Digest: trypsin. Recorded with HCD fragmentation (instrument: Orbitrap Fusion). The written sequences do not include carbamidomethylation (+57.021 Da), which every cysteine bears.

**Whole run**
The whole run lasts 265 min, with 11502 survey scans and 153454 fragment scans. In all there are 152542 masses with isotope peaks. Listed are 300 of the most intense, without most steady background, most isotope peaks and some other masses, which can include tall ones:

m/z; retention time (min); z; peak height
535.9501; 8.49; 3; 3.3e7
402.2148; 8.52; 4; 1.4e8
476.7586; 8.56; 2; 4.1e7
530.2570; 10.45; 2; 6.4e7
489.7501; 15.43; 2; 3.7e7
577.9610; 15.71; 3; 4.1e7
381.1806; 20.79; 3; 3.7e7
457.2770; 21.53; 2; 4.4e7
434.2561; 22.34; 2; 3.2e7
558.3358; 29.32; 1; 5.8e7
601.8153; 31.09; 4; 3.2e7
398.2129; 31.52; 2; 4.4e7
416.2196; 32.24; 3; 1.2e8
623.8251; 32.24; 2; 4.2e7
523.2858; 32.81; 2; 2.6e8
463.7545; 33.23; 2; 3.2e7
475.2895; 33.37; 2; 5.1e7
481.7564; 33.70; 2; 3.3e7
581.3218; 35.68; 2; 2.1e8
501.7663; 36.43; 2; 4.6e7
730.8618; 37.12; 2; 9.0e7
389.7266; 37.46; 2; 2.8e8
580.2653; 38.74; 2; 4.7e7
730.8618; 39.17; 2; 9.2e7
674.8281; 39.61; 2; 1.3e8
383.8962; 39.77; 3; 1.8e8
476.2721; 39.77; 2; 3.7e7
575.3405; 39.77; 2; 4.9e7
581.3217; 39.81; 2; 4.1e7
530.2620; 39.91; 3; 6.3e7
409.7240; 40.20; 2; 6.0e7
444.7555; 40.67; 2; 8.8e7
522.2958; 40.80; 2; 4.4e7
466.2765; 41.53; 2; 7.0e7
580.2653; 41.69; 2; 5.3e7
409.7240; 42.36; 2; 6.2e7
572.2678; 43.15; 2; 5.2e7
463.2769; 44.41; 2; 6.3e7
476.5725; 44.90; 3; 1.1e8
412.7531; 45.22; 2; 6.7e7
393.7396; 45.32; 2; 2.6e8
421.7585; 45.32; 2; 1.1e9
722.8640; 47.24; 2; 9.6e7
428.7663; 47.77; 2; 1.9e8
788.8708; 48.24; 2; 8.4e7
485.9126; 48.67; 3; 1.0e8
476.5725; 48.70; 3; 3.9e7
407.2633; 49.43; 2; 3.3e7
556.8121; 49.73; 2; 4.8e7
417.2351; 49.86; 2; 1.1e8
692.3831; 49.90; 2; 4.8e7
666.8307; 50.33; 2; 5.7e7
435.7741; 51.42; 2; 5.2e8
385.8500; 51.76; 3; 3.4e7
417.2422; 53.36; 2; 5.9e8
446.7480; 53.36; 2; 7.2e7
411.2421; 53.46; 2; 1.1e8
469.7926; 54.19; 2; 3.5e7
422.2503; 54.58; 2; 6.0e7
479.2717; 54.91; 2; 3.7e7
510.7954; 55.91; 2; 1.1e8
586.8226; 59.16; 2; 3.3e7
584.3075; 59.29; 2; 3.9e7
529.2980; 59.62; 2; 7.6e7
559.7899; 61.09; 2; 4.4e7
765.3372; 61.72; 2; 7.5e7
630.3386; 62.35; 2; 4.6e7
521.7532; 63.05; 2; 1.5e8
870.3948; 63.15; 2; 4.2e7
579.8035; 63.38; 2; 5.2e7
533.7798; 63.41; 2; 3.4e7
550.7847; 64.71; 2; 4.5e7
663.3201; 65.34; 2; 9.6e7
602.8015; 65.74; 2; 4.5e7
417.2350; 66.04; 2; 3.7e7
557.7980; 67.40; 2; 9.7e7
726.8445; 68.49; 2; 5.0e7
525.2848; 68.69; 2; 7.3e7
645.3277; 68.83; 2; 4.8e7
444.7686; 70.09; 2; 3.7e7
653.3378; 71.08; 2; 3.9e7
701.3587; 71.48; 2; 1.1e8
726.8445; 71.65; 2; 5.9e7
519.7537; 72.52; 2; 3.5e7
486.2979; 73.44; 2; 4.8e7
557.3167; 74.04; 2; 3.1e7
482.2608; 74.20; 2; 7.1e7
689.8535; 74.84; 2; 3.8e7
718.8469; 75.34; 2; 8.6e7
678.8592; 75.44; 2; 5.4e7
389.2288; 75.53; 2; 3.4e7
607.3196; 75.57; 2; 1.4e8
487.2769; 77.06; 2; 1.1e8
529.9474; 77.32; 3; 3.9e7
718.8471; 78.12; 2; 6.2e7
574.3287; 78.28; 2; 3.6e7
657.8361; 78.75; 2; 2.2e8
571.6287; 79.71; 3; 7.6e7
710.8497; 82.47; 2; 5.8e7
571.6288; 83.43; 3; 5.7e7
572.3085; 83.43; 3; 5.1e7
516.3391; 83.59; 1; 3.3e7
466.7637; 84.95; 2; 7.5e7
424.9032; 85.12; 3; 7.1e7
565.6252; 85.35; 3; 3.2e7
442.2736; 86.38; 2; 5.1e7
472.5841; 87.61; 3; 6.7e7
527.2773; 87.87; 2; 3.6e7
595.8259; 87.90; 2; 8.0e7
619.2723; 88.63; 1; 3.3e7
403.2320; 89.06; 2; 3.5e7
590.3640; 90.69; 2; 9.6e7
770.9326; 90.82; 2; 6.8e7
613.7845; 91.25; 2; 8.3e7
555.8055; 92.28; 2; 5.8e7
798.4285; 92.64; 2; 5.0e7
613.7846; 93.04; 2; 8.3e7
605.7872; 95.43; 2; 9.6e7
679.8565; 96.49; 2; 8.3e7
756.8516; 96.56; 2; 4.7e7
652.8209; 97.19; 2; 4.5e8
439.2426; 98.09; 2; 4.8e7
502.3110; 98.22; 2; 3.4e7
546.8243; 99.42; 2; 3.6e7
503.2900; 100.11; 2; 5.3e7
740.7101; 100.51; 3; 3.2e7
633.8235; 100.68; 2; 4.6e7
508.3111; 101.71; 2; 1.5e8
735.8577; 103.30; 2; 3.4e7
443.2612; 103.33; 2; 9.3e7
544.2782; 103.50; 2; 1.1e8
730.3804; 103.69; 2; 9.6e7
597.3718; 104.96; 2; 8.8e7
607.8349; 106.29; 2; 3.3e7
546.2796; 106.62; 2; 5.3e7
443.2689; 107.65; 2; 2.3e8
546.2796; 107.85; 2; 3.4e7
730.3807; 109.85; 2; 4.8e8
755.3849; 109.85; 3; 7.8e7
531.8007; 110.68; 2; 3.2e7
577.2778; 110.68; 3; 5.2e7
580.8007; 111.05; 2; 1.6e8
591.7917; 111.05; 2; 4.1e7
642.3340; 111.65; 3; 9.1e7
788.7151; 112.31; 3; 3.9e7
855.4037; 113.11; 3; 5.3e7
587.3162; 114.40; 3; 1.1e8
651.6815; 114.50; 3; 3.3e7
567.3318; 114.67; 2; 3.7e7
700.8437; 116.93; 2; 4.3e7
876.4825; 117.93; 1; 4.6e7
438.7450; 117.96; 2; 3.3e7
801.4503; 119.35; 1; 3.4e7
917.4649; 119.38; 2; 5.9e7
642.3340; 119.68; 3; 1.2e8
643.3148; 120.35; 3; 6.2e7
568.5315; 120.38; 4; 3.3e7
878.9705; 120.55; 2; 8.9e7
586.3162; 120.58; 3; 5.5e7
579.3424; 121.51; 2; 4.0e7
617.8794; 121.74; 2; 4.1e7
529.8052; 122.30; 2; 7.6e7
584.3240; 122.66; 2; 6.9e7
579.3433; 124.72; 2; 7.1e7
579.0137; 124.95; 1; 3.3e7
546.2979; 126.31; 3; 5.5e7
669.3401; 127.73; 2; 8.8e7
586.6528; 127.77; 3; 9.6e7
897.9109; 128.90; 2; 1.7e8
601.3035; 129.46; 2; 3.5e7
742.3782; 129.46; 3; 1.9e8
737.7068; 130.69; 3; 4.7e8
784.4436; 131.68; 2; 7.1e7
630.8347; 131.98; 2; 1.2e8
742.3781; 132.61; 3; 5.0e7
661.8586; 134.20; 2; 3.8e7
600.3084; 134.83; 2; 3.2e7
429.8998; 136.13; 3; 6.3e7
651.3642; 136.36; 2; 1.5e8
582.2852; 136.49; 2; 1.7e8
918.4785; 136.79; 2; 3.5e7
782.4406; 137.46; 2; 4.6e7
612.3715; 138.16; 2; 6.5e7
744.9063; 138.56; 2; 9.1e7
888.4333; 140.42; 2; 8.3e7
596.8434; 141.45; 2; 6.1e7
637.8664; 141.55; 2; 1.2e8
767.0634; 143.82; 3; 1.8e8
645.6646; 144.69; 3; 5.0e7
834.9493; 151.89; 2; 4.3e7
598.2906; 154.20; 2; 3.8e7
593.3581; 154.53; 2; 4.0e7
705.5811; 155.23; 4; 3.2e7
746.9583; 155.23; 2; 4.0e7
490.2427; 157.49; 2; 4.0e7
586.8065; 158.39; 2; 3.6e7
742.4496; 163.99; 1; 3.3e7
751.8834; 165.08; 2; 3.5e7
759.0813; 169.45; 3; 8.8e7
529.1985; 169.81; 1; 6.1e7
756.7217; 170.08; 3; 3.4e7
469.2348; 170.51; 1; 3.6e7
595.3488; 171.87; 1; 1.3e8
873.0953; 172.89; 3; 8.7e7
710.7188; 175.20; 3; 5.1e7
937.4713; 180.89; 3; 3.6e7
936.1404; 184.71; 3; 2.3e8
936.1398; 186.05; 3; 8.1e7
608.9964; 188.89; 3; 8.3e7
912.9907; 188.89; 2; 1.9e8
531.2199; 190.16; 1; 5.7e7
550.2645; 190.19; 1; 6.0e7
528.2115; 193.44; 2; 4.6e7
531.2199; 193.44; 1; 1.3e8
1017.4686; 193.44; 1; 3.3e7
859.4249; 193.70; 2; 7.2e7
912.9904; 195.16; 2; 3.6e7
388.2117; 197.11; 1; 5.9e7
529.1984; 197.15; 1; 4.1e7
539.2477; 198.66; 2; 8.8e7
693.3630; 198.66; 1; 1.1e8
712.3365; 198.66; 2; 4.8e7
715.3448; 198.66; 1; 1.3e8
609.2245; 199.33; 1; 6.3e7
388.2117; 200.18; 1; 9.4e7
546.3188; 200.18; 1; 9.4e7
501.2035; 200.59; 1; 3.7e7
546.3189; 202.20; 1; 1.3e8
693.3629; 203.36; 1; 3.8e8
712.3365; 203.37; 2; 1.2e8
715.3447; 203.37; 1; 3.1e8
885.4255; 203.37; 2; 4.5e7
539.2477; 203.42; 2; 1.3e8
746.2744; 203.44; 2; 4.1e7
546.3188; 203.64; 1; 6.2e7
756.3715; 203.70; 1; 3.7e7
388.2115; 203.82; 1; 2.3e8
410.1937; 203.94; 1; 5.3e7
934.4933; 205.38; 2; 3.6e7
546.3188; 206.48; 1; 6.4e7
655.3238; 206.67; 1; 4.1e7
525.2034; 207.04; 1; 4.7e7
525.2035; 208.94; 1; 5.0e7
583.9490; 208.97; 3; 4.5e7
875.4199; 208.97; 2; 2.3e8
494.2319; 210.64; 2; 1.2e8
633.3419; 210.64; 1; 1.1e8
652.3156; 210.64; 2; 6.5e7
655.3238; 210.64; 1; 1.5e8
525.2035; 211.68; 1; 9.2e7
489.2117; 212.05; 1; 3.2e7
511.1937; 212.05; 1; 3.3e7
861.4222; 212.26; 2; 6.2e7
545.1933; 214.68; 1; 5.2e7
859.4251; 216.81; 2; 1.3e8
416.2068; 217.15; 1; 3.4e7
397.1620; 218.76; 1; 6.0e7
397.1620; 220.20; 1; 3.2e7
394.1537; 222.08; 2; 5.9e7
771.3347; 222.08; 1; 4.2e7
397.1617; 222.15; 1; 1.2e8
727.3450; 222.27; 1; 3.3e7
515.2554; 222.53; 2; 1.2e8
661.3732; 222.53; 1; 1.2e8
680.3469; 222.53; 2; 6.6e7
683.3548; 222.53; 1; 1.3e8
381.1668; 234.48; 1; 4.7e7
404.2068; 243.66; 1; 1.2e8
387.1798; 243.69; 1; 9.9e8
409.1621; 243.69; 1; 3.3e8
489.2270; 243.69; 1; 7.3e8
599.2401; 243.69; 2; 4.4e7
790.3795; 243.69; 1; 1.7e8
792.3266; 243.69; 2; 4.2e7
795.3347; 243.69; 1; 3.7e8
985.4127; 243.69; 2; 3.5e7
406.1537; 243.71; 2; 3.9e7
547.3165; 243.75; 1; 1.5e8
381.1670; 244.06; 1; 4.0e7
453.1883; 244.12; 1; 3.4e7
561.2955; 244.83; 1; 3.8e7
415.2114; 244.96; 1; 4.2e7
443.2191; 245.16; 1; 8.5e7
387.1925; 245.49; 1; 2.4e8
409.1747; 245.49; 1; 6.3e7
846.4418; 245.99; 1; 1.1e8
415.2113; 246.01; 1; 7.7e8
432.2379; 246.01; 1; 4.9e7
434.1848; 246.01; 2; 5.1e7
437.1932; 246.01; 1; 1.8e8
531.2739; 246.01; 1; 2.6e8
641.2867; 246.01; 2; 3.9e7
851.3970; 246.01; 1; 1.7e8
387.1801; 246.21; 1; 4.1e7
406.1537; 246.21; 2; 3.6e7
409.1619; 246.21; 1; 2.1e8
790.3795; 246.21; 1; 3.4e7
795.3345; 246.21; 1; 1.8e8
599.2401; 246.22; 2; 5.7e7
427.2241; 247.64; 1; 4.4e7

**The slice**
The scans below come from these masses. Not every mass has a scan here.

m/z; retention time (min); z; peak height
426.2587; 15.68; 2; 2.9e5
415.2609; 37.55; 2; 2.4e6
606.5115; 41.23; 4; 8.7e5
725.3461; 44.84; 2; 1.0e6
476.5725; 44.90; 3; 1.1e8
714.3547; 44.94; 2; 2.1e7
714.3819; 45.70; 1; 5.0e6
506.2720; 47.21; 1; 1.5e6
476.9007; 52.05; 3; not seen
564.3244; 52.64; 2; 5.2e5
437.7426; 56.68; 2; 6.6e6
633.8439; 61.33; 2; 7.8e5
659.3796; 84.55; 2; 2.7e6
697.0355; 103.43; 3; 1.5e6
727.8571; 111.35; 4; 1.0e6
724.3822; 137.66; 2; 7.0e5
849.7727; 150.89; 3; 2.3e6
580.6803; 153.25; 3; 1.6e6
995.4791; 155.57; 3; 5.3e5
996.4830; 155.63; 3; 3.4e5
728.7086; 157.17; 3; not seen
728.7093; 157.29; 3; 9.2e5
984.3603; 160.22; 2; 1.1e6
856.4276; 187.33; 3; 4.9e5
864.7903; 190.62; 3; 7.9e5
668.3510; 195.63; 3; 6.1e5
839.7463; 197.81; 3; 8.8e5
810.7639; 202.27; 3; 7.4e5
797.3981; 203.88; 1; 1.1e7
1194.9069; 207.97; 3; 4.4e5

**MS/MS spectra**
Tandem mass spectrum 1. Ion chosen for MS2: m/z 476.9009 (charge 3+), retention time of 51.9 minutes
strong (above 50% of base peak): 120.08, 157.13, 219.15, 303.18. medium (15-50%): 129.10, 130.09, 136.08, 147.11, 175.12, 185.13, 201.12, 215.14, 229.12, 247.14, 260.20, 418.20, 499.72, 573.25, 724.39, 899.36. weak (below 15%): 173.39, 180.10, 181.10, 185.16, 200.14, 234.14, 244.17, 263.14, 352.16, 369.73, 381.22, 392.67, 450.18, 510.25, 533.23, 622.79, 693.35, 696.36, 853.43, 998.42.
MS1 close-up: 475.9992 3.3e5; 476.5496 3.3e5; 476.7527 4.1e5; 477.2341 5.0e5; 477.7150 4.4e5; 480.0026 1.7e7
Labelled peaks: 175.12 is y1 +R, 303.18 is y2 +Q, 418.20 is y3 +N(deam), 533.23 is y4 +D, 392.67 is y6^2+ +NH, 899.36 is y7 +D, 450.18 is y7^2+, 998.42 is y8 +V, 499.72 is y8^2+, 573.25 is y9^2+ +F, 622.79 is y10^2+ +V, 185.13 is b2 +AL, 157.13 is a2, 219.15 is internal VF-CO, 247.14 is internal VF, 120.08 is F immonium
Proposed peptides:
1. ALVFVDNHDN(deam)QR: confident

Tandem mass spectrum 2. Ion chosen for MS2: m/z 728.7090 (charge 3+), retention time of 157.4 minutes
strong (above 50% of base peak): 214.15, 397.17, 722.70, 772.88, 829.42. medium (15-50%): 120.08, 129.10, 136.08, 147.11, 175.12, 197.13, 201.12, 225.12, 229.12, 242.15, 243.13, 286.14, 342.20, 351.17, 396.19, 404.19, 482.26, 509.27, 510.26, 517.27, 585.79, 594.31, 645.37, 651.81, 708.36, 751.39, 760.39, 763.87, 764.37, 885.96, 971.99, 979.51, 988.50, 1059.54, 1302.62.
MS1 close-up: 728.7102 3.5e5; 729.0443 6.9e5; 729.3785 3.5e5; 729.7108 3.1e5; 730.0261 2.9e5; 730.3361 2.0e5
Labelled peaks: 175.12 is y1 +R, 404.19 is y3 +ND, 517.27 is y4 +L, 645.37 is y5 +K, 760.39 is y6 +D, 988.50 is y8 +DI, 1059.54 is y9 +A, 594.31 is y10^2+ +Q, 1302.62 is y11 +D, 651.81 is y11^2+, 708.36 is y12^2+ +I, 772.88 is y13^2+ +E, 829.42 is y14^2+ +I, 885.96 is y15^2+ +I, 971.99 is y17^2+ +GD, 242.15 is b2 +QL, 585.79 is y10-NH3^2+, 763.87 is y13-H2O^2+, 764.37 is y13-NH3^2+, 225.12 is b2-NH3, 396.19 is b4-H2O, 397.17 is b4-NH3, 509.27 is b5-H2O, 510.26 is b5-NH3, 751.39 is b7-H2O, 979.51 is b9-H2O, 214.15 is a2, 722.70 is prec-H2O^3+, 201.12 is internal DI-CO, 229.12 is internal DI, 243.13 is internal IE, 286.14 is internal LGD, 342.20 is internal DII
Proposed peptides:
1. QLGDIIEIDQADIDKLNDR: confident

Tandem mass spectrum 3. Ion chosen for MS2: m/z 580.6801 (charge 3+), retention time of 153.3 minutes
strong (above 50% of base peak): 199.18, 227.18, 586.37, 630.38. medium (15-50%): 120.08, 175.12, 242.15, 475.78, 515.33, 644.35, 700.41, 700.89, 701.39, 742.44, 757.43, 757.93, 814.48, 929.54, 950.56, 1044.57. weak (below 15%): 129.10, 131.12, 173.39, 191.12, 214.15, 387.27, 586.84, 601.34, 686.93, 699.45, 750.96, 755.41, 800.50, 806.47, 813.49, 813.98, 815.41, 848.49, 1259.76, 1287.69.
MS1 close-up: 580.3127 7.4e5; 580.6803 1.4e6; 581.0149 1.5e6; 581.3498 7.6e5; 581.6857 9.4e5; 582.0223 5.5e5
Labelled peaks: 175.12 is y1 +R, 929.54 is y8, 586.84 is y10^2+ +S(fo)K, 1287.69 is y11 +D, 644.35 is y11^2+, 700.89 is y12^2+ +I, 757.43 is y13^2+ +L, 813.98 is y14^2+ +L, 227.18 is b2 +IL, 199.18 is a2, 701.39 is y12^2+ M+1, 757.93 is y13^2+ M+1, 814.48 is y14^2+ M+1
Proposed peptides:
1. ILLIDS(fo)KILLVDNSR: probable

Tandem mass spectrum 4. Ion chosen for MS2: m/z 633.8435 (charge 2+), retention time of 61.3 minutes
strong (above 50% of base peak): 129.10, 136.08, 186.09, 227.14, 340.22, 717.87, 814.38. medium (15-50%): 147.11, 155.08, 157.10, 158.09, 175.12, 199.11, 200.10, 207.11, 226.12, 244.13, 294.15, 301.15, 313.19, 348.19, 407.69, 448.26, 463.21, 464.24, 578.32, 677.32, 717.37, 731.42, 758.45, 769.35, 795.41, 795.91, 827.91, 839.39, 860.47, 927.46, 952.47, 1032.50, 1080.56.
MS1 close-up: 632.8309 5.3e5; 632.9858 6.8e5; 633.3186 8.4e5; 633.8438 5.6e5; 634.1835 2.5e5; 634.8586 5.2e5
Labelled peaks: 147.11 is y1 +K, 677.32 is y6, 814.38 is y7 +H, 407.69 is y7^2+, 927.46 is y8 +L, 464.24 is y8^2+, 227.14 is b2 +(ac)-AL, 340.22 is b3 +I, 129.10 is y1-H2O, 244.13 is y2-NH3
Proposed peptides:
1. (ac)-ALILHSTNNNK: confident

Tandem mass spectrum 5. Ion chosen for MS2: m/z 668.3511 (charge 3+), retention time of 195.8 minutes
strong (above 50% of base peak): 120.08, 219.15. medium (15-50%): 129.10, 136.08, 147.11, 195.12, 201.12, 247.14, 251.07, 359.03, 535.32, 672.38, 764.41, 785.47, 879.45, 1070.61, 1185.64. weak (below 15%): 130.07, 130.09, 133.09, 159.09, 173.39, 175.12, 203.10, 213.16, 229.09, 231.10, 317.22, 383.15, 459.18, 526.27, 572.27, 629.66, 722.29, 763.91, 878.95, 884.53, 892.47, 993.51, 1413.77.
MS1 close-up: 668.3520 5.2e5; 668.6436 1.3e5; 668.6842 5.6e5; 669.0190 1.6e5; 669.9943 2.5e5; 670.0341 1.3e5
Labelled peaks: 147.11 is y1 +K, 317.22 is y3 +GL, 535.32 is y5 +FA, 672.38 is y6 +H, 785.47 is y7 +I, 884.53 is y8 +V, 1070.61 is y9 +W, 1185.64 is y10 +D, 763.91 is y13^2+ +NNI, 878.95 is y15^2+ +TE, 247.14 is b2 +VF, 129.10 is y1-H2O, 130.09 is y1-NH3, 219.15 is a2, 203.10 is internal TE-CO, 213.16 is internal VI, 229.09 is internal NN, 231.10 is internal TE, 459.18 is internal TENN, 120.08 is F immonium, 159.09 is W immonium, 879.45 is y15^2+ M+1
Proposed peptides:
1. VFTENNIDWVIHFAGLK: confident

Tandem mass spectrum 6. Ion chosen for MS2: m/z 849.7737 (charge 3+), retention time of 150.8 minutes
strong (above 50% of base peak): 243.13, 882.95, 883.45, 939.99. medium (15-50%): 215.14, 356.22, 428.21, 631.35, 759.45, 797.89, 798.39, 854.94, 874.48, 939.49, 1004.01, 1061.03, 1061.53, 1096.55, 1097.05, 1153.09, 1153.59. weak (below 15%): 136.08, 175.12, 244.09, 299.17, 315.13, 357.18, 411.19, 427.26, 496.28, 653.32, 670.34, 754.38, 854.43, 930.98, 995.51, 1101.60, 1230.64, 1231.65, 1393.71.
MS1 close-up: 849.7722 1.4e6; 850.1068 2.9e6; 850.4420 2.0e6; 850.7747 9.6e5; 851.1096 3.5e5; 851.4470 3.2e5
Labelled peaks: 175.12 is y1 +R, 631.35 is y6, 759.45 is y7 +K, 874.48 is y8 +D, 1101.60 is y10 +NI, 1230.64 is y11 +E, 1393.71 is y12 +Y, 754.38 is y13^2+ +N, 797.89 is y14^2+ +S, 854.43 is y15^2+ +L, 882.95 is y16^2+ +G, 939.49 is y17^2+ +I, 1004.01 is y18^2+ +E, 1061.03 is y19^2+ +N, 1096.55 is y20^2+ +A, 1153.09 is y21^2+ +I, 243.13 is b2 +LE, 356.22 is b3 +I, 427.26 is b4 +A, 670.34 is b6 +NE, 930.98 is y17-NH3^2+, 653.32 is b6-NH3, 215.14 is a2, 244.09 is internal NE, 299.17 is internal IAN, 315.13 is internal ANE, 357.18 is internal NEI, 428.21 is internal EIAN, 136.08 is Y immonium, 798.39 is y14^2+ M+1, 883.45 is y16^2+ M+1, 939.99 is y17^2+ M+1, 1061.53 is y19^2+ M+1, 1097.05 is y20^2+ M+1, 1153.59 is y21^2+ M+1, 1231.65 is y11 M+1
Proposed peptides:
1. LEIANEIGLSNYENIDKGNLTAR: confident

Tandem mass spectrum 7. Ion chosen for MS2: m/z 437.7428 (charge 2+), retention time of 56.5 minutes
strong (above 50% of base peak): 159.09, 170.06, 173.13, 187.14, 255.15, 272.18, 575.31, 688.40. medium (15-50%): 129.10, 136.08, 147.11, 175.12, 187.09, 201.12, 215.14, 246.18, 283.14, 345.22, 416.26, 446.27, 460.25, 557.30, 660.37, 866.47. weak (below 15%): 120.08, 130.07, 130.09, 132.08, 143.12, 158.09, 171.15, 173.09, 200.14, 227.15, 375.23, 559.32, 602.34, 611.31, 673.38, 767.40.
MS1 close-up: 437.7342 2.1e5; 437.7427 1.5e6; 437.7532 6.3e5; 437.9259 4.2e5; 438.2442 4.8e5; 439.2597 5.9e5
Labelled peaks: 175.12 is y1 +R, 375.23 is y3 +TV, 446.27 is y4 +A, 575.31 is y5 +E, 688.40 is y6 +L, 158.09 is y1-NH3, 557.30 is y5-H2O, 272.18 is a2, 159.09 is W immonium
Proposed peptides:
1. WLEATVR: confident

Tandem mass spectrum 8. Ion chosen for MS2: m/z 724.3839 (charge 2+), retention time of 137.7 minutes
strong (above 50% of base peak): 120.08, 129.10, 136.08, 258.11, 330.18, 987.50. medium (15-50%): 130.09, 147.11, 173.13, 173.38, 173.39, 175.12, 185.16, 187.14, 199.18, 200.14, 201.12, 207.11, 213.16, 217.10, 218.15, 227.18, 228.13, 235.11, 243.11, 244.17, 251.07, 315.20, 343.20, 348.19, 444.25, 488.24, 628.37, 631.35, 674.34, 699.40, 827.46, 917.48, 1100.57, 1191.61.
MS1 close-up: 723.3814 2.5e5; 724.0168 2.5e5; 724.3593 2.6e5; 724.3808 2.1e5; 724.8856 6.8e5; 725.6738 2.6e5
Labelled peaks: 147.11 is y1 +K, 244.17 is y2 +P, 315.20 is y3 +A, 444.25 is y4 +E, 628.37 is y6 +AL, 699.40 is y7 +A, 827.46 is y8 +Q, 987.50 is y9 +C, 1100.57 is y10 +L, 235.11 is b2 +FS, 348.19 is b3 +L, 129.10 is y1-H2O, 130.09 is y1-NH3, 217.10 is b2-H2O, 330.18 is b3-H2O, 207.11 is a2, 173.13 is internal SL-CO, 199.18 is internal LL-CO, 201.12 is internal SL, 227.18 is internal LL, 120.08 is F immonium
Proposed peptides:
1. FSLLCQAALEAPK: confident

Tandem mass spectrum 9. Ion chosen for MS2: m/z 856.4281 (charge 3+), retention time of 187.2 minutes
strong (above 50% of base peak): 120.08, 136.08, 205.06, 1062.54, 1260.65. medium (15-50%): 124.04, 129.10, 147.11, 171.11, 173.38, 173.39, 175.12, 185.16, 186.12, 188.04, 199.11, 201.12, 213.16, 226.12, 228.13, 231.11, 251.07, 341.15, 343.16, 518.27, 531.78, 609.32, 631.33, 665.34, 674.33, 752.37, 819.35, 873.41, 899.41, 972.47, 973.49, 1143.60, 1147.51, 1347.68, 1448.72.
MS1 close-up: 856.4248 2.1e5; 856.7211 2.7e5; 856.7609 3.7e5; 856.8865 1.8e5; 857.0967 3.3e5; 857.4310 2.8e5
Labelled peaks: 147.11 is y1 +K, 1062.54 is y9, 531.78 is y9^2+, 1260.65 is y11 +PT, 1347.68 is y12 +S, 1448.72 is y13 +T, 205.06 is b2 +GM(ox), 873.41 is b10, 972.47 is b11 +V, 129.10 is y1-H2O, 665.34 is y12-H2O^2+, 171.11 is internal AV, 199.11 is internal PT, 228.13 is internal QV, 341.15 is internal PDQ, 343.16 is internal DQV, 120.08 is F immonium, 136.08 is Y immonium
Proposed peptides:
1. GM(ox)LDAAVAGAVFTSPTPDQVYEAIK: probable

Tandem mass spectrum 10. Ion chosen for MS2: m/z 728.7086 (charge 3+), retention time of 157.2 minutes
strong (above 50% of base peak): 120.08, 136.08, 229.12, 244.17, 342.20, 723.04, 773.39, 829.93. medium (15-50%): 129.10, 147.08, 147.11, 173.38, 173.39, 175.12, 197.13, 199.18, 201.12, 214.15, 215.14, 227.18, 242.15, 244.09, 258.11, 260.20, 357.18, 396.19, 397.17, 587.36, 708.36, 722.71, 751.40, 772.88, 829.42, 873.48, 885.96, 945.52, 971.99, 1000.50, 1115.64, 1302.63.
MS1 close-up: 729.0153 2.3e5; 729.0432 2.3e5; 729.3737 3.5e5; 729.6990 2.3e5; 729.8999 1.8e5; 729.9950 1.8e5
The same precursor as scan 2 and at about the same time. The peaks in common include scan 2's b2, y1, y11, y12^2+, y13^2+, y14^2+, y15^2+ and y17^2+.
Labelled peaks: 175.12 is y1 +R, 873.48 is y7, 1302.63 is y11, 708.36 is y12^2+ +I, 772.88 is y13^2+ +E, 829.42 is y14^2+ +I, 885.96 is y15^2+ +I, 971.99 is y17^2+ +GD, 242.15 is b2 +QL, 396.19 is b4-H2O, 397.17 is b4-NH3, 751.40 is b7-H2O, 214.15 is a2, 722.71 is prec-H2O^3+, 723.04 is prec-NH3^3+, 342.20 is internal DII, 357.18 is internal IDQ, 773.39 is y13^2+ M+1, 829.93 is y14^2+ M+1
Proposed peptides:
1. QLGDIIEIDQADIDKLNDR: probable

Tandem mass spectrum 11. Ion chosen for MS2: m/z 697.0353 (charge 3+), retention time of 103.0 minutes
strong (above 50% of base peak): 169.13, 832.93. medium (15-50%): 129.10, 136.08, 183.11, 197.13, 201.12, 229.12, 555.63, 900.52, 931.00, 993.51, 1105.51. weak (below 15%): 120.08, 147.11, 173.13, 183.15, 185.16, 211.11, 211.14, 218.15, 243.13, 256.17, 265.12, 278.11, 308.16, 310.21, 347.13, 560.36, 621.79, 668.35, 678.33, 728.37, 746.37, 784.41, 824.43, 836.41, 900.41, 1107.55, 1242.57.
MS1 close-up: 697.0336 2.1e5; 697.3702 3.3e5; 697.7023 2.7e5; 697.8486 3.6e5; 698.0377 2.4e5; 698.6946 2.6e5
Labelled peaks: 147.11 is y1 +K, 218.15 is y2 +A, 746.37 is y7, 1105.51 is y12, 1242.57 is y13 +H, 621.79 is y13^2+, 678.33 is y14^2+ +L, 784.41 is y16^2+ +LV, 832.93 is y17^2+ +P, 931.00 is y19^2+ +PV, 229.12 is b2 +EV, 129.10 is y1-H2O, 211.11 is b2-H2O, 308.16 is b3-H2O, 201.12 is a2, 169.13 is internal VP-CO, 183.15 is internal PL-CO, 197.13 is internal VP, 211.14 is internal PL, 310.21 is internal VPL, 560.36 is internal PLVLH
Proposed peptides:
1. EVPVPLVLHGGSGTGDENLAK: probable

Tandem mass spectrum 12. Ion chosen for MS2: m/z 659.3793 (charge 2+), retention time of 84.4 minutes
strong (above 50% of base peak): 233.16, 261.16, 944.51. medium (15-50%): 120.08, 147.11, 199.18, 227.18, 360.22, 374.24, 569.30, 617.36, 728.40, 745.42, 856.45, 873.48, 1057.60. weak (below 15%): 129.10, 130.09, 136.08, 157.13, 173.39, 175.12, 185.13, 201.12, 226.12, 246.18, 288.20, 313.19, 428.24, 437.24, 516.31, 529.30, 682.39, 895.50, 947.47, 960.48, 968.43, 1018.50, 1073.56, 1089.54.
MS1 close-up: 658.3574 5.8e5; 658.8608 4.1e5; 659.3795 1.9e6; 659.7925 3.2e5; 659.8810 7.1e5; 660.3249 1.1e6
Labelled peaks: 147.11 is y1 +K, 246.18 is y2 +V, 360.22 is y3 +N, 516.31 is y5 +GV, 617.36 is y6 +T, 745.42 is y7 +Q, 873.48 is y8 +Q, 437.24 is y8^2+, 944.51 is y9 +A, 1057.60 is y10 +I, 529.30 is y10^2+, 261.16 is b2 +FL, 374.24 is b3 +I, 129.10 is y1-H2O, 130.09 is y1-NH3, 728.40 is y7-NH3, 856.45 is y8-NH3, 428.24 is y8-H2O^2+, 233.16 is a2, 157.13 is internal IA-CO, 185.13 is internal IA, 199.18 is internal LI-CO, 227.18 is internal LI, 313.19 is internal IAQ, 120.08 is F immonium
Proposed peptides:
1. FLIAQQTGVNVK: confident

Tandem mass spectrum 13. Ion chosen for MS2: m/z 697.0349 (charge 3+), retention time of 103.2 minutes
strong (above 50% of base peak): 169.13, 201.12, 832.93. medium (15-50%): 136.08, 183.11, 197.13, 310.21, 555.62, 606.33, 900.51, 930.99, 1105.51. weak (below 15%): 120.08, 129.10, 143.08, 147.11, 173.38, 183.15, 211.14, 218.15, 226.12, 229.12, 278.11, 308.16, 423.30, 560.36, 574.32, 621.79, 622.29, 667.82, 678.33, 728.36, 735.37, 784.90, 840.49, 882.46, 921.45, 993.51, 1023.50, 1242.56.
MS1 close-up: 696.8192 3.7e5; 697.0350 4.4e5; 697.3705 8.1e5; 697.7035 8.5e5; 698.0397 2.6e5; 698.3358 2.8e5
Same precursor as scan 11 and at about the same time. Recurring here: that scan's y1, y2, y12, y13, y13^2+, y14^2+, y17^2+ and y19^2+.
Labelled peaks: 147.11 is y1 +K, 218.15 is y2 +A, 574.32 is y5 +ENL, 1105.51 is y12, 1242.56 is y13 +H, 621.79 is y13^2+, 678.33 is y14^2+ +L, 832.93 is y17^2+ +PLV, 882.46 is y18^2+ +V, 930.99 is y19^2+ +P, 229.12 is b2 +EV, 129.10 is y1-H2O, 728.36 is y7-H2O, 308.16 is b3-H2O, 201.12 is a2, 169.13 is internal VP-CO, 183.15 is internal PL-CO, 197.13 is internal VP, 211.14 is internal PL, 310.21 is internal VPL, 423.30 is internal PLVL, 560.36 is internal PLVLH
Proposed peptides:
1. EVPVPLVLHGGSGTGDENLAK: probable

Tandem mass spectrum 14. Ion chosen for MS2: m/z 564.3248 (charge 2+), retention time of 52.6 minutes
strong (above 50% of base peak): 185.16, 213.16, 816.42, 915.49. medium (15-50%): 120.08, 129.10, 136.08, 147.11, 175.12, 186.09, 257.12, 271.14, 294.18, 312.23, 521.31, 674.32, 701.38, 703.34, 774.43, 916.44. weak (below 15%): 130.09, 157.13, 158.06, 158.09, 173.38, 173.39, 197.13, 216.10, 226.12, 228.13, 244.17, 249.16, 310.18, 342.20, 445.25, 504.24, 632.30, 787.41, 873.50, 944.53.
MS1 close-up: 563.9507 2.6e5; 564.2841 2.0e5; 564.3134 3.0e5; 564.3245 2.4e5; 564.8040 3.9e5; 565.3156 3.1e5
Labelled peaks: 175.12 is y1 +R, 504.24 is y4 +EEA, 632.30 is y5 +Q, 703.34 is y6 +A, 816.42 is y7 +L, 915.49 is y8 +V, 213.16 is b2 +VI, 312.23 is b3 +V, 158.09 is y1-NH3, 185.16 is a2
Proposed peptides:
1. VIVLAQEEAR: confident

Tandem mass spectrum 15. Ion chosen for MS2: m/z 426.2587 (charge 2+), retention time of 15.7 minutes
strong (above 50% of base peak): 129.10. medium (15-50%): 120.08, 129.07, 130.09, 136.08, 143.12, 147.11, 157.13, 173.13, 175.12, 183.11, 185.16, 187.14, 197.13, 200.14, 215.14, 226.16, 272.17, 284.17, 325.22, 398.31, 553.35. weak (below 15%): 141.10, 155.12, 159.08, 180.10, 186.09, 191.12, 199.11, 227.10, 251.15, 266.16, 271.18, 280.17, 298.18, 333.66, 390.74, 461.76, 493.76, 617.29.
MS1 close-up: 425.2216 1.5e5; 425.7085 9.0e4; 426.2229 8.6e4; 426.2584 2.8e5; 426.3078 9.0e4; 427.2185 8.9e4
Labelled peaks: 147.11 is y1 +K, 284.17 is y2 +H, 553.35 is y5 +GVI, 390.74 is y8^2+ +GGL, 129.07 is b2 +AG, 186.09 is b3 +G, 129.10 is y1-H2O, 130.09 is y1-NH3, 266.16 is y2-H2O
Proposed peptides:
1. AGGLGVIHK: probable

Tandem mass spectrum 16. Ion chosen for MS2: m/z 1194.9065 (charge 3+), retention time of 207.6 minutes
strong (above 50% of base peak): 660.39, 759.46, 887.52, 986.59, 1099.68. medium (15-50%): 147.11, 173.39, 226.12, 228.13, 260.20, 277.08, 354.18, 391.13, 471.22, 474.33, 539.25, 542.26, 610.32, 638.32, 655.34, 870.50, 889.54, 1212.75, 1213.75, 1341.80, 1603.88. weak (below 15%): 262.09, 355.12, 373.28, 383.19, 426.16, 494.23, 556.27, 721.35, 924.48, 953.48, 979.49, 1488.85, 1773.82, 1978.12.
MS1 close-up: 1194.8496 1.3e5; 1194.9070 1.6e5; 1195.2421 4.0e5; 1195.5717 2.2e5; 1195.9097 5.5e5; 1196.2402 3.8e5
Labelled peaks: 147.11 is y1 +K, 260.20 is y2 +L, 373.28 is y3 +L, 474.33 is y4 +T, 660.39 is y6 +GE, 759.46 is y7 +V, 887.52 is y8 +Q, 986.59 is y9 +V, 1099.68 is y10 +L, 1212.75 is y11 +L, 1341.80 is y12 +E, 1488.85 is y13 +M(ox), 228.13 is b2 +VQ, 471.22 is b4 +EN, 542.26 is b5 +A, 655.34 is b6 +L, 870.50 is y8-NH3, 638.32 is b6-NH3, 262.09 is internal NM(ox), 277.08 is internal EM(ox), 391.13 is internal NM(ox)E, 1213.75 is y11 M+1
Proposed peptides:
1. VQENALTGTTTEM(ox)DDASEANM(ox)ELLVQVGETLLK: confident

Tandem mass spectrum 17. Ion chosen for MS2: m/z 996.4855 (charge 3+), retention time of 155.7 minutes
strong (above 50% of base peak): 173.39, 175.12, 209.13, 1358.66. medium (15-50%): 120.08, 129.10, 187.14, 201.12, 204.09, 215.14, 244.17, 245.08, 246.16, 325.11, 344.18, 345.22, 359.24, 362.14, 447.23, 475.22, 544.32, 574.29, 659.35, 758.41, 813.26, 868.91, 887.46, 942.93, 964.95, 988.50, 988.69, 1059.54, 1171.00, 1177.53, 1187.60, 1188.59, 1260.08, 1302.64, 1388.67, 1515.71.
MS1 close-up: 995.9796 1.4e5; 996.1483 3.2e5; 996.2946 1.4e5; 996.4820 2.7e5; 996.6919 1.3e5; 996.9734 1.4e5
Labelled peaks: 175.12 is y1 +R, 246.16 is y2 +A, 345.22 is y3 +V, 544.32 is y5 +QA, 659.35 is y6 +D, 758.41 is y7 +V, 887.46 is y8 +E, 988.50 is y9 +T, 1059.54 is y10 +A, 1187.60 is y12 +GA, 1358.66 is y15 +GGG, 362.14 is b3 +VDM(ox), 475.22 is b4 +I, 574.29 is b5 +V, 447.23 is a4, 245.08 is internal DE
Proposed peptides:
1. VDM(ox)IVEGNNPAIDELGGGGAATEVDQAVAR with an M+3 precursor: probable

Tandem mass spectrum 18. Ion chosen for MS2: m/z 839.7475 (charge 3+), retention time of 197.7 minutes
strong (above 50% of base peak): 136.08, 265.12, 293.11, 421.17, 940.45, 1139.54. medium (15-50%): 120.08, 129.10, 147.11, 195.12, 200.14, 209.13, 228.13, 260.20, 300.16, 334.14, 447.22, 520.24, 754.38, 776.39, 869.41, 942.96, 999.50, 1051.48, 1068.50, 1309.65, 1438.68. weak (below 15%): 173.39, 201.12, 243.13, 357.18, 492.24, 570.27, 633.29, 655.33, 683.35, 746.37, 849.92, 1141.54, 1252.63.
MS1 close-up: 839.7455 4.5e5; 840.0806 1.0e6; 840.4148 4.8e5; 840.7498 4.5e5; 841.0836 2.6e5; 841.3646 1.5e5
Labelled peaks: 147.11 is y1 +K, 260.20 is y2 +L, 683.35 is y6, 754.38 is y7 +A, 869.41 is y8 +D, 940.45 is y9 +A, 1068.50 is y10 +Q, 1139.54 is y11 +A, 570.27 is y11^2+, 1252.63 is y12 +I, 1309.65 is y13 +G, 655.33 is y13^2+, 1438.68 is y14 +E, 776.39 is y15^2+ +I, 849.92 is y16^2+ +F, 942.96 is y18^2+ +DA, 999.50 is y19^2+ +I, 293.11 is b2 +YE, 421.17 is b3 +Q, 520.24 is b4 +V, 129.10 is y1-H2O, 1051.48 is y10-NH3, 265.12 is a2, 492.24 is a4, 200.14 is internal QV-CO, 228.13 is internal QV, 243.13 is internal IE, 300.16 is internal IDA, 334.14 is internal DAF, 357.18 is internal EQV, 447.22 is internal IDAF, 120.08 is F immonium, 136.08 is Y immonium
Proposed peptides:
1. YEQVIDAFIEGIAQADANGHDLK: confident

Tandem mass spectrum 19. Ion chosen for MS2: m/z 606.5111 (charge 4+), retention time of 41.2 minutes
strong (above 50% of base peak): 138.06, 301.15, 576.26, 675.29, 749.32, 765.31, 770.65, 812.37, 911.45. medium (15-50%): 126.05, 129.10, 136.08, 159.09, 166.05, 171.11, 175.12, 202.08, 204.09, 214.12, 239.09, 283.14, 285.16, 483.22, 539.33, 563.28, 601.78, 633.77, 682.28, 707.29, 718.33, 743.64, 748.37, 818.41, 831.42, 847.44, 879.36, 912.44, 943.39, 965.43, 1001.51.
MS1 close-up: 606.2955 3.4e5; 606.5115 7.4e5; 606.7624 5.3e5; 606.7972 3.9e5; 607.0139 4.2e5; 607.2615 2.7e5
Labelled peaks: 175.12 is y1 +R, 818.41 is y6, 965.43 is y7 +M(ox), 483.22 is y7^2+, 576.26 is y8^2+ +W, 633.77 is y9^2+ +D, 707.29 is y10^2+ +M(ox), 943.39 is y15^2+, 770.65 is y19^3+, 171.11 is b2 +IG, 601.78 is y9-CH4SO^2+, 675.29 is y10-CH4SO^2+, 159.09 is W immonium
Proposed peptides:
1. IGETHEGASQM(ox)DWM(ox)EQEKER: probable

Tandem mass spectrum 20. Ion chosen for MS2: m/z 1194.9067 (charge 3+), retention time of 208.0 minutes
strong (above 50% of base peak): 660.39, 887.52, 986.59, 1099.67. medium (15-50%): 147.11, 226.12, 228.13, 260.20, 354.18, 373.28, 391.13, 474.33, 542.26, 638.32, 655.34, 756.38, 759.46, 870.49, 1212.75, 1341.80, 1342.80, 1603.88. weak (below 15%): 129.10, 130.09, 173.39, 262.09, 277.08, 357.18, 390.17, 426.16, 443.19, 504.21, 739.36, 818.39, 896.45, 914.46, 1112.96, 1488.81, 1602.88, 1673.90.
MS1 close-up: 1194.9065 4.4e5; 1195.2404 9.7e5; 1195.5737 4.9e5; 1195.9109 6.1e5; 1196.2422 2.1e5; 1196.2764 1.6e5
Same precursor as scan 16 and at about the same time. The peaks in common include scan 16's y4, y6, y7, y8, y9, y10, y11 and y12.
Labelled peaks: 147.11 is y1 +K, 260.20 is y2 +L, 373.28 is y3 +L, 474.33 is y4 +T, 660.39 is y6 +GE, 759.46 is y7 +V, 887.52 is y8 +Q, 986.59 is y9 +V, 1099.67 is y10 +L, 1212.75 is y11 +L, 1341.80 is y12 +E, 1602.88 is y14 +NM(ox), 1673.90 is y15 +A, 228.13 is b2 +VQ, 357.18 is b3 +E, 542.26 is b5 +NA, 655.34 is b6 +L, 756.38 is b7 +T, 914.46 is b9 +GT, 129.10 is y1-H2O, 130.09 is y1-NH3, 870.49 is y8-NH3, 638.32 is b6-NH3, 739.36 is b7-NH3, 896.45 is b9-H2O, 262.09 is internal NM(ox), 277.08 is internal EM(ox), 390.17 is internal M(ox)EL, 391.13 is internal NM(ox)E, 443.19 is internal QENA, 504.21 is internal NM(ox)EL, 1342.80 is y12 M+1, 1603.88 is y14 M+1
Proposed peptides:
1. VQENALTGTTTEM(ox)DDASEANM(ox)ELLVQVGETLLK: confident

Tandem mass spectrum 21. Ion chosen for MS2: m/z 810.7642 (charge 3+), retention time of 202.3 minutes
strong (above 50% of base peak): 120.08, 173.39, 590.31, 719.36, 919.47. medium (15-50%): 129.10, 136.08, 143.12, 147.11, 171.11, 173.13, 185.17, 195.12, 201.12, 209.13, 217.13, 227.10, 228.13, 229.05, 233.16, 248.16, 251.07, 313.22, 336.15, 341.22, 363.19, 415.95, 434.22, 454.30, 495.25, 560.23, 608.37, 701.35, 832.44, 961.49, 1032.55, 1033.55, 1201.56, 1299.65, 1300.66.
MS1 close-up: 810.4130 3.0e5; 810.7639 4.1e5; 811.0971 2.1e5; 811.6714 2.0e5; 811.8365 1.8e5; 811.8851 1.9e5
Labelled peaks: 147.11 is y1 +K, 248.16 is y2 +T, 363.19 is y3 +D, 434.22 is y4 +A, 590.31 is y6 +GV, 719.36 is y7 +E, 832.44 is y8 +L, 919.47 is y9 +S, 1032.55 is y10 +L, 171.11 is b2 +GI, 228.13 is b3 +G, 341.22 is b4 +I, 454.30 is b5 +I, 1299.65 is b13, 129.10 is y1-H2O, 701.35 is y7-H2O, 1300.66 is y13-NH3, 608.37 is b7-H2O, 143.12 is a2, 313.22 is a4, 173.13 is internal LS-CO, 201.12 is internal LS, 227.10 is internal PE, 560.23 is internal PEFAD, 120.08 is F immonium, 1033.55 is y10 M+1
Proposed peptides:
1. GIGIITANPEFADVLSLEGVADTK: confident

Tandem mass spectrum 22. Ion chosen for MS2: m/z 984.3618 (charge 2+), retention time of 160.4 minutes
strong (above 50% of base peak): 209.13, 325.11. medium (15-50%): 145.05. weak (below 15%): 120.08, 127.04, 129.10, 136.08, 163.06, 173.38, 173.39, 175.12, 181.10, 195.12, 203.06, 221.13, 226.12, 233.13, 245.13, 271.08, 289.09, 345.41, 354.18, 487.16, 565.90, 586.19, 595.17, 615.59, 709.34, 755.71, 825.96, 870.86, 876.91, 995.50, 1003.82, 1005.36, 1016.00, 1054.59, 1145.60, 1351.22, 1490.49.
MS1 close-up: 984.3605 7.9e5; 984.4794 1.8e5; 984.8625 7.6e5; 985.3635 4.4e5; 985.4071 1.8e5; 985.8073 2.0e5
Labelled peaks: no ion series assigned
Proposed peptides: no reliable match

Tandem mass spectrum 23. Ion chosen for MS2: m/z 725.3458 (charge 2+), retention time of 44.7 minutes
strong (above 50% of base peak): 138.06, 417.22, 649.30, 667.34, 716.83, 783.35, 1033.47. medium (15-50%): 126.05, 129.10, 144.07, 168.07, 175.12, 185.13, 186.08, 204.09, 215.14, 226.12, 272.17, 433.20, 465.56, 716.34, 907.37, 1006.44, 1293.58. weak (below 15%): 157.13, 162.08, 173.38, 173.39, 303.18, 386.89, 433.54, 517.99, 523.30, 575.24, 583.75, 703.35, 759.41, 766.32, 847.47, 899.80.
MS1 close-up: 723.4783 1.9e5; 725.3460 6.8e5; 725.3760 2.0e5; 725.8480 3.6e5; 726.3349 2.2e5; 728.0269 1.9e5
Against scan 1, the neutral mass is about 21.00 Da heavier. Recurring here: scan 1's b2, y1 and y2. Moved by the same mass, divided by the ion's charge: scan 1's y9^2+ to 583.75.
Labelled peaks: 175.12 is y1 +R, 303.18 is y2 +Q, 417.22 is y3 +N, 783.35 is y6 +NHD, 583.75 is y9^2+ +FVD(na), 185.13 is b2 +AL, 667.34 is b6, 1033.47 is b9 +NHD, 766.32 is y6-NH3, 575.24 is y9-NH3^2+, 157.13 is a2, 716.34 is prec-H2O^2+, 716.83 is prec-NH3^2+
Proposed peptides:
1. ALVFVDNHDNQR with a sodium ion in place of a proton (+21.982 Da) (unlocalised): probable

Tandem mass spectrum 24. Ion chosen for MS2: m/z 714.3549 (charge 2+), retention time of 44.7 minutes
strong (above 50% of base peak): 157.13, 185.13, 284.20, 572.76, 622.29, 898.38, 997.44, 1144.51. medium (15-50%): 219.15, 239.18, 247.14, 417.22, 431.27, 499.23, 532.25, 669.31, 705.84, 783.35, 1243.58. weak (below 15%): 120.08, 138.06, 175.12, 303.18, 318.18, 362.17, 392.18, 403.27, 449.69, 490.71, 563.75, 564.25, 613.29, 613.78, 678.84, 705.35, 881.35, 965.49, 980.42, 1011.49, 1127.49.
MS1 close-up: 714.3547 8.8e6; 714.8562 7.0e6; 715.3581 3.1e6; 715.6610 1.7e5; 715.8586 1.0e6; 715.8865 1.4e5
Compared with scan 1, this peptide measures about 0.99 Da lighter. The peaks in common include that scan's b2, y1 and y2. Moved by the same mass, divided by the ion's charge: that scan's y3 to 417.22, y4 to 532.25, y6^2+ to 392.18, y7 to 898.38, y7^2+ to 449.69.
Labelled peaks: 175.12 is y1 +R, 303.18 is y2 +Q, 417.22 is y3 +N, 532.25 is y4 +D, 669.31 is y5 +H, 783.35 is y6 +N, 392.18 is y6^2+, 898.38 is y7 +D, 449.69 is y7^2+, 997.44 is y8 +V, 499.23 is y8^2+, 1144.51 is y9 +F, 572.76 is y9^2+, 1243.58 is y10 +V, 622.29 is y10^2+, 678.84 is y11^2+ +L, 185.13 is b2 +AL, 284.20 is b3 +V, 431.27 is b4 +F, 1011.49 is b9, 881.35 is y7-NH3, 980.42 is y8-NH3, 490.71 is y8-NH3^2+, 1127.49 is y9-NH3, 563.75 is y9-H2O^2+, 564.25 is y9-NH3^2+, 613.29 is y10-H2O^2+, 613.78 is y10-NH3^2+, 157.13 is a2, 403.27 is a4, 705.35 is prec-H2O^2+, 705.84 is prec-NH3^2+, 219.15 is internal VF-CO, 247.14 is internal VF, 362.17 is internal FVD, 120.08 is F immonium
Proposed peptides:
1. ALVFVDNHDNQR: confident

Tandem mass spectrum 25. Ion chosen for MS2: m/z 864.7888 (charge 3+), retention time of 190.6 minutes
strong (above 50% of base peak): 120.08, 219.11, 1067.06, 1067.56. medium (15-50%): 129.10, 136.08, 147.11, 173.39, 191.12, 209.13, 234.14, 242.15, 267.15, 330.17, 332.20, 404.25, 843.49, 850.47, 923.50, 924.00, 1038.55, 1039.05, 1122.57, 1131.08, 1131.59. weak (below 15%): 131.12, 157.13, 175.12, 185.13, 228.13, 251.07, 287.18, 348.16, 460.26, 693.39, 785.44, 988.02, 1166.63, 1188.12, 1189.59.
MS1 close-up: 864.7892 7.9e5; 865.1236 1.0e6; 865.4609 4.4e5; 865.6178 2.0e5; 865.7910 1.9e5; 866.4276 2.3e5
Labelled peaks: 147.11 is y1 +K, 234.14 is y2 +S, 404.25 is y4 +AV, 843.49 is y9, 693.39 is y14^2+, 785.44 is y16^2+ +AL, 923.50 is y18^2+ +FE, 988.02 is y19^2+ +E, 1038.55 is y20^2+ +T, 1067.06 is y21^2+ +G, 1131.08 is y22^2+ +Q, 219.11 is b2 +FA, 332.20 is b3 +I, 460.26 is b4 +Q, 129.10 is y1-H2O, 1122.57 is y22-NH3^2+, 1189.59 is b11-H2O, 191.12 is a2, 157.13 is internal AI-CO, 185.13 is internal AI, 242.15 is internal IQ, 348.16 is internal FEA, 120.08 is F immonium, 924.00 is y18^2+ M+1, 1039.05 is y20^2+ M+1, 1067.56 is y21^2+ M+1, 1131.59 is y22^2+ M+1
Proposed peptides:
1. FAIQGTEFEALADDLKGPTAIAVSK: confident

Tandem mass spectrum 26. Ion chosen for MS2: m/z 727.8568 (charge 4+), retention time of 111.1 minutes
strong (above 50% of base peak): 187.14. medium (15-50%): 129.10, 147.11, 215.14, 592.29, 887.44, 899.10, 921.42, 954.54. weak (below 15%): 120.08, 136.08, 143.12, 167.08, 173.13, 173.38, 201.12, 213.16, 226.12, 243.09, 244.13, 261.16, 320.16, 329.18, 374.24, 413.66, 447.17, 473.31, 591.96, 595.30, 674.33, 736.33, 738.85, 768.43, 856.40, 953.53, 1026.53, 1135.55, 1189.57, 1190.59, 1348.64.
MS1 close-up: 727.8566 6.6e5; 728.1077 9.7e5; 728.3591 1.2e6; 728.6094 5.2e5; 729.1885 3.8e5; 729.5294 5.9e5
Labelled peaks: 147.11 is y1 +K, 261.16 is y2 +N, 374.24 is y3 +I, 473.31 is y4 +V, 768.43 is y7 +SHA, 595.30 is y10^2+ +YEE, 674.33 is y12^2+ +GT, 738.85 is y13^2+ +E, 887.44 is y16^2+ +PSI, 591.96 is y16^3+, 215.14 is b2 +TL, 329.18 is b3 +N, 1135.55 is b12, 129.10 is y1-H2O, 244.13 is y2-NH3, 187.14 is a2, 173.13 is internal SI-CO, 201.12 is internal SI, 213.16 is internal VI, 226.12 is internal GAP, 136.08 is Y immonium, 592.29 is y16^3+ M+1
Proposed peptides:
1. TLNALADHGNGAPSIEGTYEESHAVINK: probable

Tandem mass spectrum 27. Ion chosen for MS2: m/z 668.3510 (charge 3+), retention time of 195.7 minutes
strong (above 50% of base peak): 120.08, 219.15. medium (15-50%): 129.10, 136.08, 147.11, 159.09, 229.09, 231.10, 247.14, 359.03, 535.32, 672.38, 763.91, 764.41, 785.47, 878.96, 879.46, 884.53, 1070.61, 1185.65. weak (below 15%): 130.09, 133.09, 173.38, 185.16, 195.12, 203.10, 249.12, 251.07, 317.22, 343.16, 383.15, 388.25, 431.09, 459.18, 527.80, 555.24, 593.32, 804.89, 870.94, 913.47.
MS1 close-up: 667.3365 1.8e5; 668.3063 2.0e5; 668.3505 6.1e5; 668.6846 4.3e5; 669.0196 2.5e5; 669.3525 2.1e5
Same precursor as scan 5 and at about the same time. Shared peaks include that scan's y5, y6, y7, y8, y9, y10, y13^2+ and y15^2+.
Labelled peaks: 147.11 is y1 +K, 317.22 is y3 +GL, 388.25 is y4 +A, 535.32 is y5 +F, 672.38 is y6 +H, 785.47 is y7 +I, 884.53 is y8 +V, 1070.61 is y9 +W, 1185.65 is y10 +D, 593.32 is y10^2+, 763.91 is y13^2+ +NNI, 878.96 is y15^2+ +TE, 247.14 is b2 +VF, 129.10 is y1-H2O, 130.09 is y1-NH3, 219.15 is a2, 203.10 is internal TE-CO, 229.09 is internal NN, 231.10 is internal TE, 249.12 is internal FT, 343.16 is internal NID, 459.18 is internal TENN, 120.08 is F immonium, 159.09 is W immonium, 764.41 is y13^2+ M+1, 879.46 is y15^2+ M+1
Proposed peptides:
1. VFTENNIDWVIHFAGLK: confident

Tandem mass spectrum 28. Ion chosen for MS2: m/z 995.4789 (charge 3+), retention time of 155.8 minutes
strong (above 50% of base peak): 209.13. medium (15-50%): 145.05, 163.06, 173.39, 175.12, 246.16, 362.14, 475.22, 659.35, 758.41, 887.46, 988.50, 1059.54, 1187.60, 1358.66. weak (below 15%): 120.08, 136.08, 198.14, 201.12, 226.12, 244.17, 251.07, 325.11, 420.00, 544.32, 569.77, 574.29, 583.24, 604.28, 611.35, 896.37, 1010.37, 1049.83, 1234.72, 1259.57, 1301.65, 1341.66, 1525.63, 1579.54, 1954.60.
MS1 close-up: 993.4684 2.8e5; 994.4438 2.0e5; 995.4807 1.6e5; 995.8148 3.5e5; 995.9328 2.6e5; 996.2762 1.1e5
Labelled peaks: 175.12 is y1 +R, 246.16 is y2 +A, 544.32 is y5 +QAV, 659.35 is y6 +D, 758.41 is y7 +V, 887.46 is y8 +E, 988.50 is y9 +T, 1059.54 is y10 +A, 1187.60 is y12 +GA, 1301.65 is y14 +GG, 1358.66 is y15 +G, 362.14 is b3 +VDM(ox), 475.22 is b4 +I, 574.29 is b5 +V
Proposed peptides:
1. VDM(ox)IVEGNNPAIDELGGGGAATEVDQAVAR: probable

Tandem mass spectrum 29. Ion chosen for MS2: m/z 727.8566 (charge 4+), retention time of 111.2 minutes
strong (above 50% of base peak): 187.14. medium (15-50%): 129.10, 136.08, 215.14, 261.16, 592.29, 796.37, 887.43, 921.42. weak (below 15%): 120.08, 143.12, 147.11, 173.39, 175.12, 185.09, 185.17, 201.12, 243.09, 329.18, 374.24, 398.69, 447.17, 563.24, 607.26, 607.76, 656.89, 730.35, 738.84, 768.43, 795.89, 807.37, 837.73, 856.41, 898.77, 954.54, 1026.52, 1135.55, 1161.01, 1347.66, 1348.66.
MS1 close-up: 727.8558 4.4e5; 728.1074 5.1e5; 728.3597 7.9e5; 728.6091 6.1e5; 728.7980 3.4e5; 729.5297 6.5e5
Same precursor as scan 26 and at about the same time. The peaks in common include that scan's b3, b12, y1, y2, y3, y7, y13^2+ and y16^2+.
Labelled peaks: 147.11 is y1 +K, 261.16 is y2 +N, 374.24 is y3 +I, 768.43 is y7, 1026.52 is y9 +EE, 1347.66 is y12 +GTY, 738.84 is y13^2+ +E, 887.43 is y16^2+ +PSI, 898.77 is y26^3+, 215.14 is b2 +TL, 329.18 is b3 +N, 1135.55 is b12, 129.10 is y1-H2O, 187.14 is a2, 185.09 is internal PS, 201.12 is internal SI, 136.08 is Y immonium, 1348.66 is y12 M+1
Proposed peptides:
1. TLNALADHGNGAPSIEGTYEESHAVINK: probable

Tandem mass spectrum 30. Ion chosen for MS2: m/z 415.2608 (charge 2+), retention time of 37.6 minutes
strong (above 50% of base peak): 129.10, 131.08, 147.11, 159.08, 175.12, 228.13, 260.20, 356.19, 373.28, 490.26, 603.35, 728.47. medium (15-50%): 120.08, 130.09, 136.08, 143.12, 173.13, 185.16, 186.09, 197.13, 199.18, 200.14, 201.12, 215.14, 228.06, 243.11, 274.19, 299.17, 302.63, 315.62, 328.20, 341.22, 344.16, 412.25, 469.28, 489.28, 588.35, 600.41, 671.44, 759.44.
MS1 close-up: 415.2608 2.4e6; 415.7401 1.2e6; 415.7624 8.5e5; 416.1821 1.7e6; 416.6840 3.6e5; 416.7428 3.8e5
Labelled peaks: 147.11 is y1 +K, 260.20 is y2 +L, 373.28 is y3 +I, 600.41 is y5 +NI, 671.44 is y6 +A, 728.47 is y7 +G, 159.08 is b2 +TG, 344.16 is b4 +AN, 129.10 is y1-H2O, 130.09 is y1-NH3, 131.08 is a2, 243.11 is internal GAN, 299.17 is internal ANI, 341.22 is internal NII, 356.19 is internal GANI, 412.25 is internal ANII
Proposed peptides:
1. TGANIILK: confident

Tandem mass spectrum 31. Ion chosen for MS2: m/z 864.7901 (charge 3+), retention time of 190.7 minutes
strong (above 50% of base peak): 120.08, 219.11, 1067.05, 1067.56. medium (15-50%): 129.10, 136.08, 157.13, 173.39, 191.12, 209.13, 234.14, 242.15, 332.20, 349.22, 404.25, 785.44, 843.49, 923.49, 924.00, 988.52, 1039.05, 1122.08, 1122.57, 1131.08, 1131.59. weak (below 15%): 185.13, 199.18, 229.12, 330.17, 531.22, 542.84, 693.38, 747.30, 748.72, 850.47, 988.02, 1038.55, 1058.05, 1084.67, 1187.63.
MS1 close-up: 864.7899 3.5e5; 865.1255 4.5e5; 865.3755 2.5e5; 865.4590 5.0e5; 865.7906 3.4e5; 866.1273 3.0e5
The same precursor as scan 25 and at about the same time. The peaks in common include scan 25's y9, y14^2+, y16^2+, y18^2+, y19^2+, y20^2+, y21^2+ and y22^2+.
Labelled peaks: 234.14 is y2 +SK, 404.25 is y4 +AV, 843.49 is y9, 1084.67 is y11 +LK, 542.84 is y11^2+, 693.38 is y14^2+ +ADD, 785.44 is y16^2+ +AL, 923.49 is y18^2+ +FE, 988.02 is y19^2+ +E, 1038.55 is y20^2+ +T, 1067.05 is y21^2+ +G, 1131.08 is y22^2+ +Q, 1187.63 is y23^2+ +I, 219.11 is b2 +FA, 332.20 is b3 +I, 129.10 is y1-H2O, 1058.05 is y21-H2O^2+, 1122.57 is y22-NH3^2+, 1122.08 is b22-NH3^2+, 191.12 is a2, 157.13 is internal AI-CO, 185.13 is internal AI, 229.12 is internal DL, 242.15 is internal IQ, 120.08 is F immonium, 924.00 is y18^2+ M+1, 988.52 is y19^2+ M+1, 1039.05 is y20^2+ M+1, 1067.56 is y21^2+ M+1
Proposed peptides:
1. FAIQGTEFEALADDLKGPTAIAVSK: confident

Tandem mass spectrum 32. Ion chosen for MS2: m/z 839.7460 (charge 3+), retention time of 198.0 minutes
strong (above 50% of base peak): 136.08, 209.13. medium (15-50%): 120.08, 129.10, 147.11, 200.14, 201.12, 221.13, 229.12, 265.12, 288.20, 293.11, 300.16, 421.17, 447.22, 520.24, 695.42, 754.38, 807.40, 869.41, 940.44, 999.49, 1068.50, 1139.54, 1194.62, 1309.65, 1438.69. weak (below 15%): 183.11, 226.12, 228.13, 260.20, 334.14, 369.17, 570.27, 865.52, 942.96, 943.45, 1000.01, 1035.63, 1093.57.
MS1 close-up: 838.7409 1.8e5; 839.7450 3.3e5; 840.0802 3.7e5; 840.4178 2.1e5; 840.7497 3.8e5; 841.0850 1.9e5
Same precursor as scan 18 and at about the same time. Shared peaks include scan 18's y9, y10, y11, y11^2+, y13, y14, y18^2+ and y19^2+.
Labelled peaks: 147.11 is y1 +K, 260.20 is y2 +L, 754.38 is y7, 869.41 is y8 +D, 940.44 is y9 +A, 1068.50 is y10 +Q, 1139.54 is y11 +A, 570.27 is y11^2+, 1309.65 is y13 +GI, 1438.69 is y14 +E, 942.96 is y18^2+, 999.49 is y19^2+ +I, 293.11 is b2 +YE, 421.17 is b3 +Q, 520.24 is b4 +V, 129.10 is y1-H2O, 265.12 is a2, 200.14 is internal QV-CO, 201.12 is internal ID-CO, 228.13 is internal QV, 229.12 is internal ID, 300.16 is internal IDA, 334.14 is internal DAF, 447.22 is internal IDAF, 120.08 is F immonium, 136.08 is Y immonium
Proposed peptides:
1. YEQVIDAFIEGIAQADANGHDLK: confident

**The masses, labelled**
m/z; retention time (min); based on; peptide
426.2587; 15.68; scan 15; AGGLGVIHK
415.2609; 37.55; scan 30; TGANIILK
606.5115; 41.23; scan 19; IGETHEGASQM(ox)DWM(ox)EQEKER
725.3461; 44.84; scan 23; ALVFVDNHDNQR + a sodium ion in place of a proton (+21.982 Da) (site open)
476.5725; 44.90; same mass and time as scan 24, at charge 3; ALVFVDNHDNQR
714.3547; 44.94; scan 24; ALVFVDNHDNQR
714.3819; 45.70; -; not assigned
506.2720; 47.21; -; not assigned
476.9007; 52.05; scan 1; ALVFVDNHDN(deam)QR
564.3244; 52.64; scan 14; VIVLAQEEAR
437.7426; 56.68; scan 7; WLEATVR
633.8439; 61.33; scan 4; (ac)-ALILHSTNNNK
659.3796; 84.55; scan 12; FLIAQQTGVNVK
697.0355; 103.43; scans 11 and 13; EVPVPLVLHGGSGTGDENLAK
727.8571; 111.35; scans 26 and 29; TLNALADHGNGAPSIEGTYEESHAVINK
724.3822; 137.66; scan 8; FSLLCQAALEAPK
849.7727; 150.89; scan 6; LEIANEIGLSNYENIDKGNLTAR
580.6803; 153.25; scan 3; ILLIDS(fo)KILLVDNSR
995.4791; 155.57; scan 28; VDM(ox)IVEGNNPAIDELGGGGAATEVDQAVAR
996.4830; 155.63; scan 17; VDM(ox)IVEGNNPAIDELGGGGAATEVDQAVAR with an M+3 precursor
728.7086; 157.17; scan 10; QLGDIIEIDQADIDKLNDR
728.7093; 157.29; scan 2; QLGDIIEIDQADIDKLNDR
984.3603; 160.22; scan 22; not assigned
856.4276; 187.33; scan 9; GM(ox)LDAAVAGAVFTSPTPDQVYEAIK
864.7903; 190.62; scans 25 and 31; FAIQGTEFEALADDLKGPTAIAVSK
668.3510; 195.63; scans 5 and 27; VFTENNIDWVIHFAGLK
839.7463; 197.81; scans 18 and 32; YEQVIDAFIEGIAQADANGHDLK
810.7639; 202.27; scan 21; GIGIITANPEFADVLSLEGVADTK
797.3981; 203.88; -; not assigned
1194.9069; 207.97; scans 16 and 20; VQENALTGTTTEM(ox)DDASEANM(ox)ELLVQVGETLLK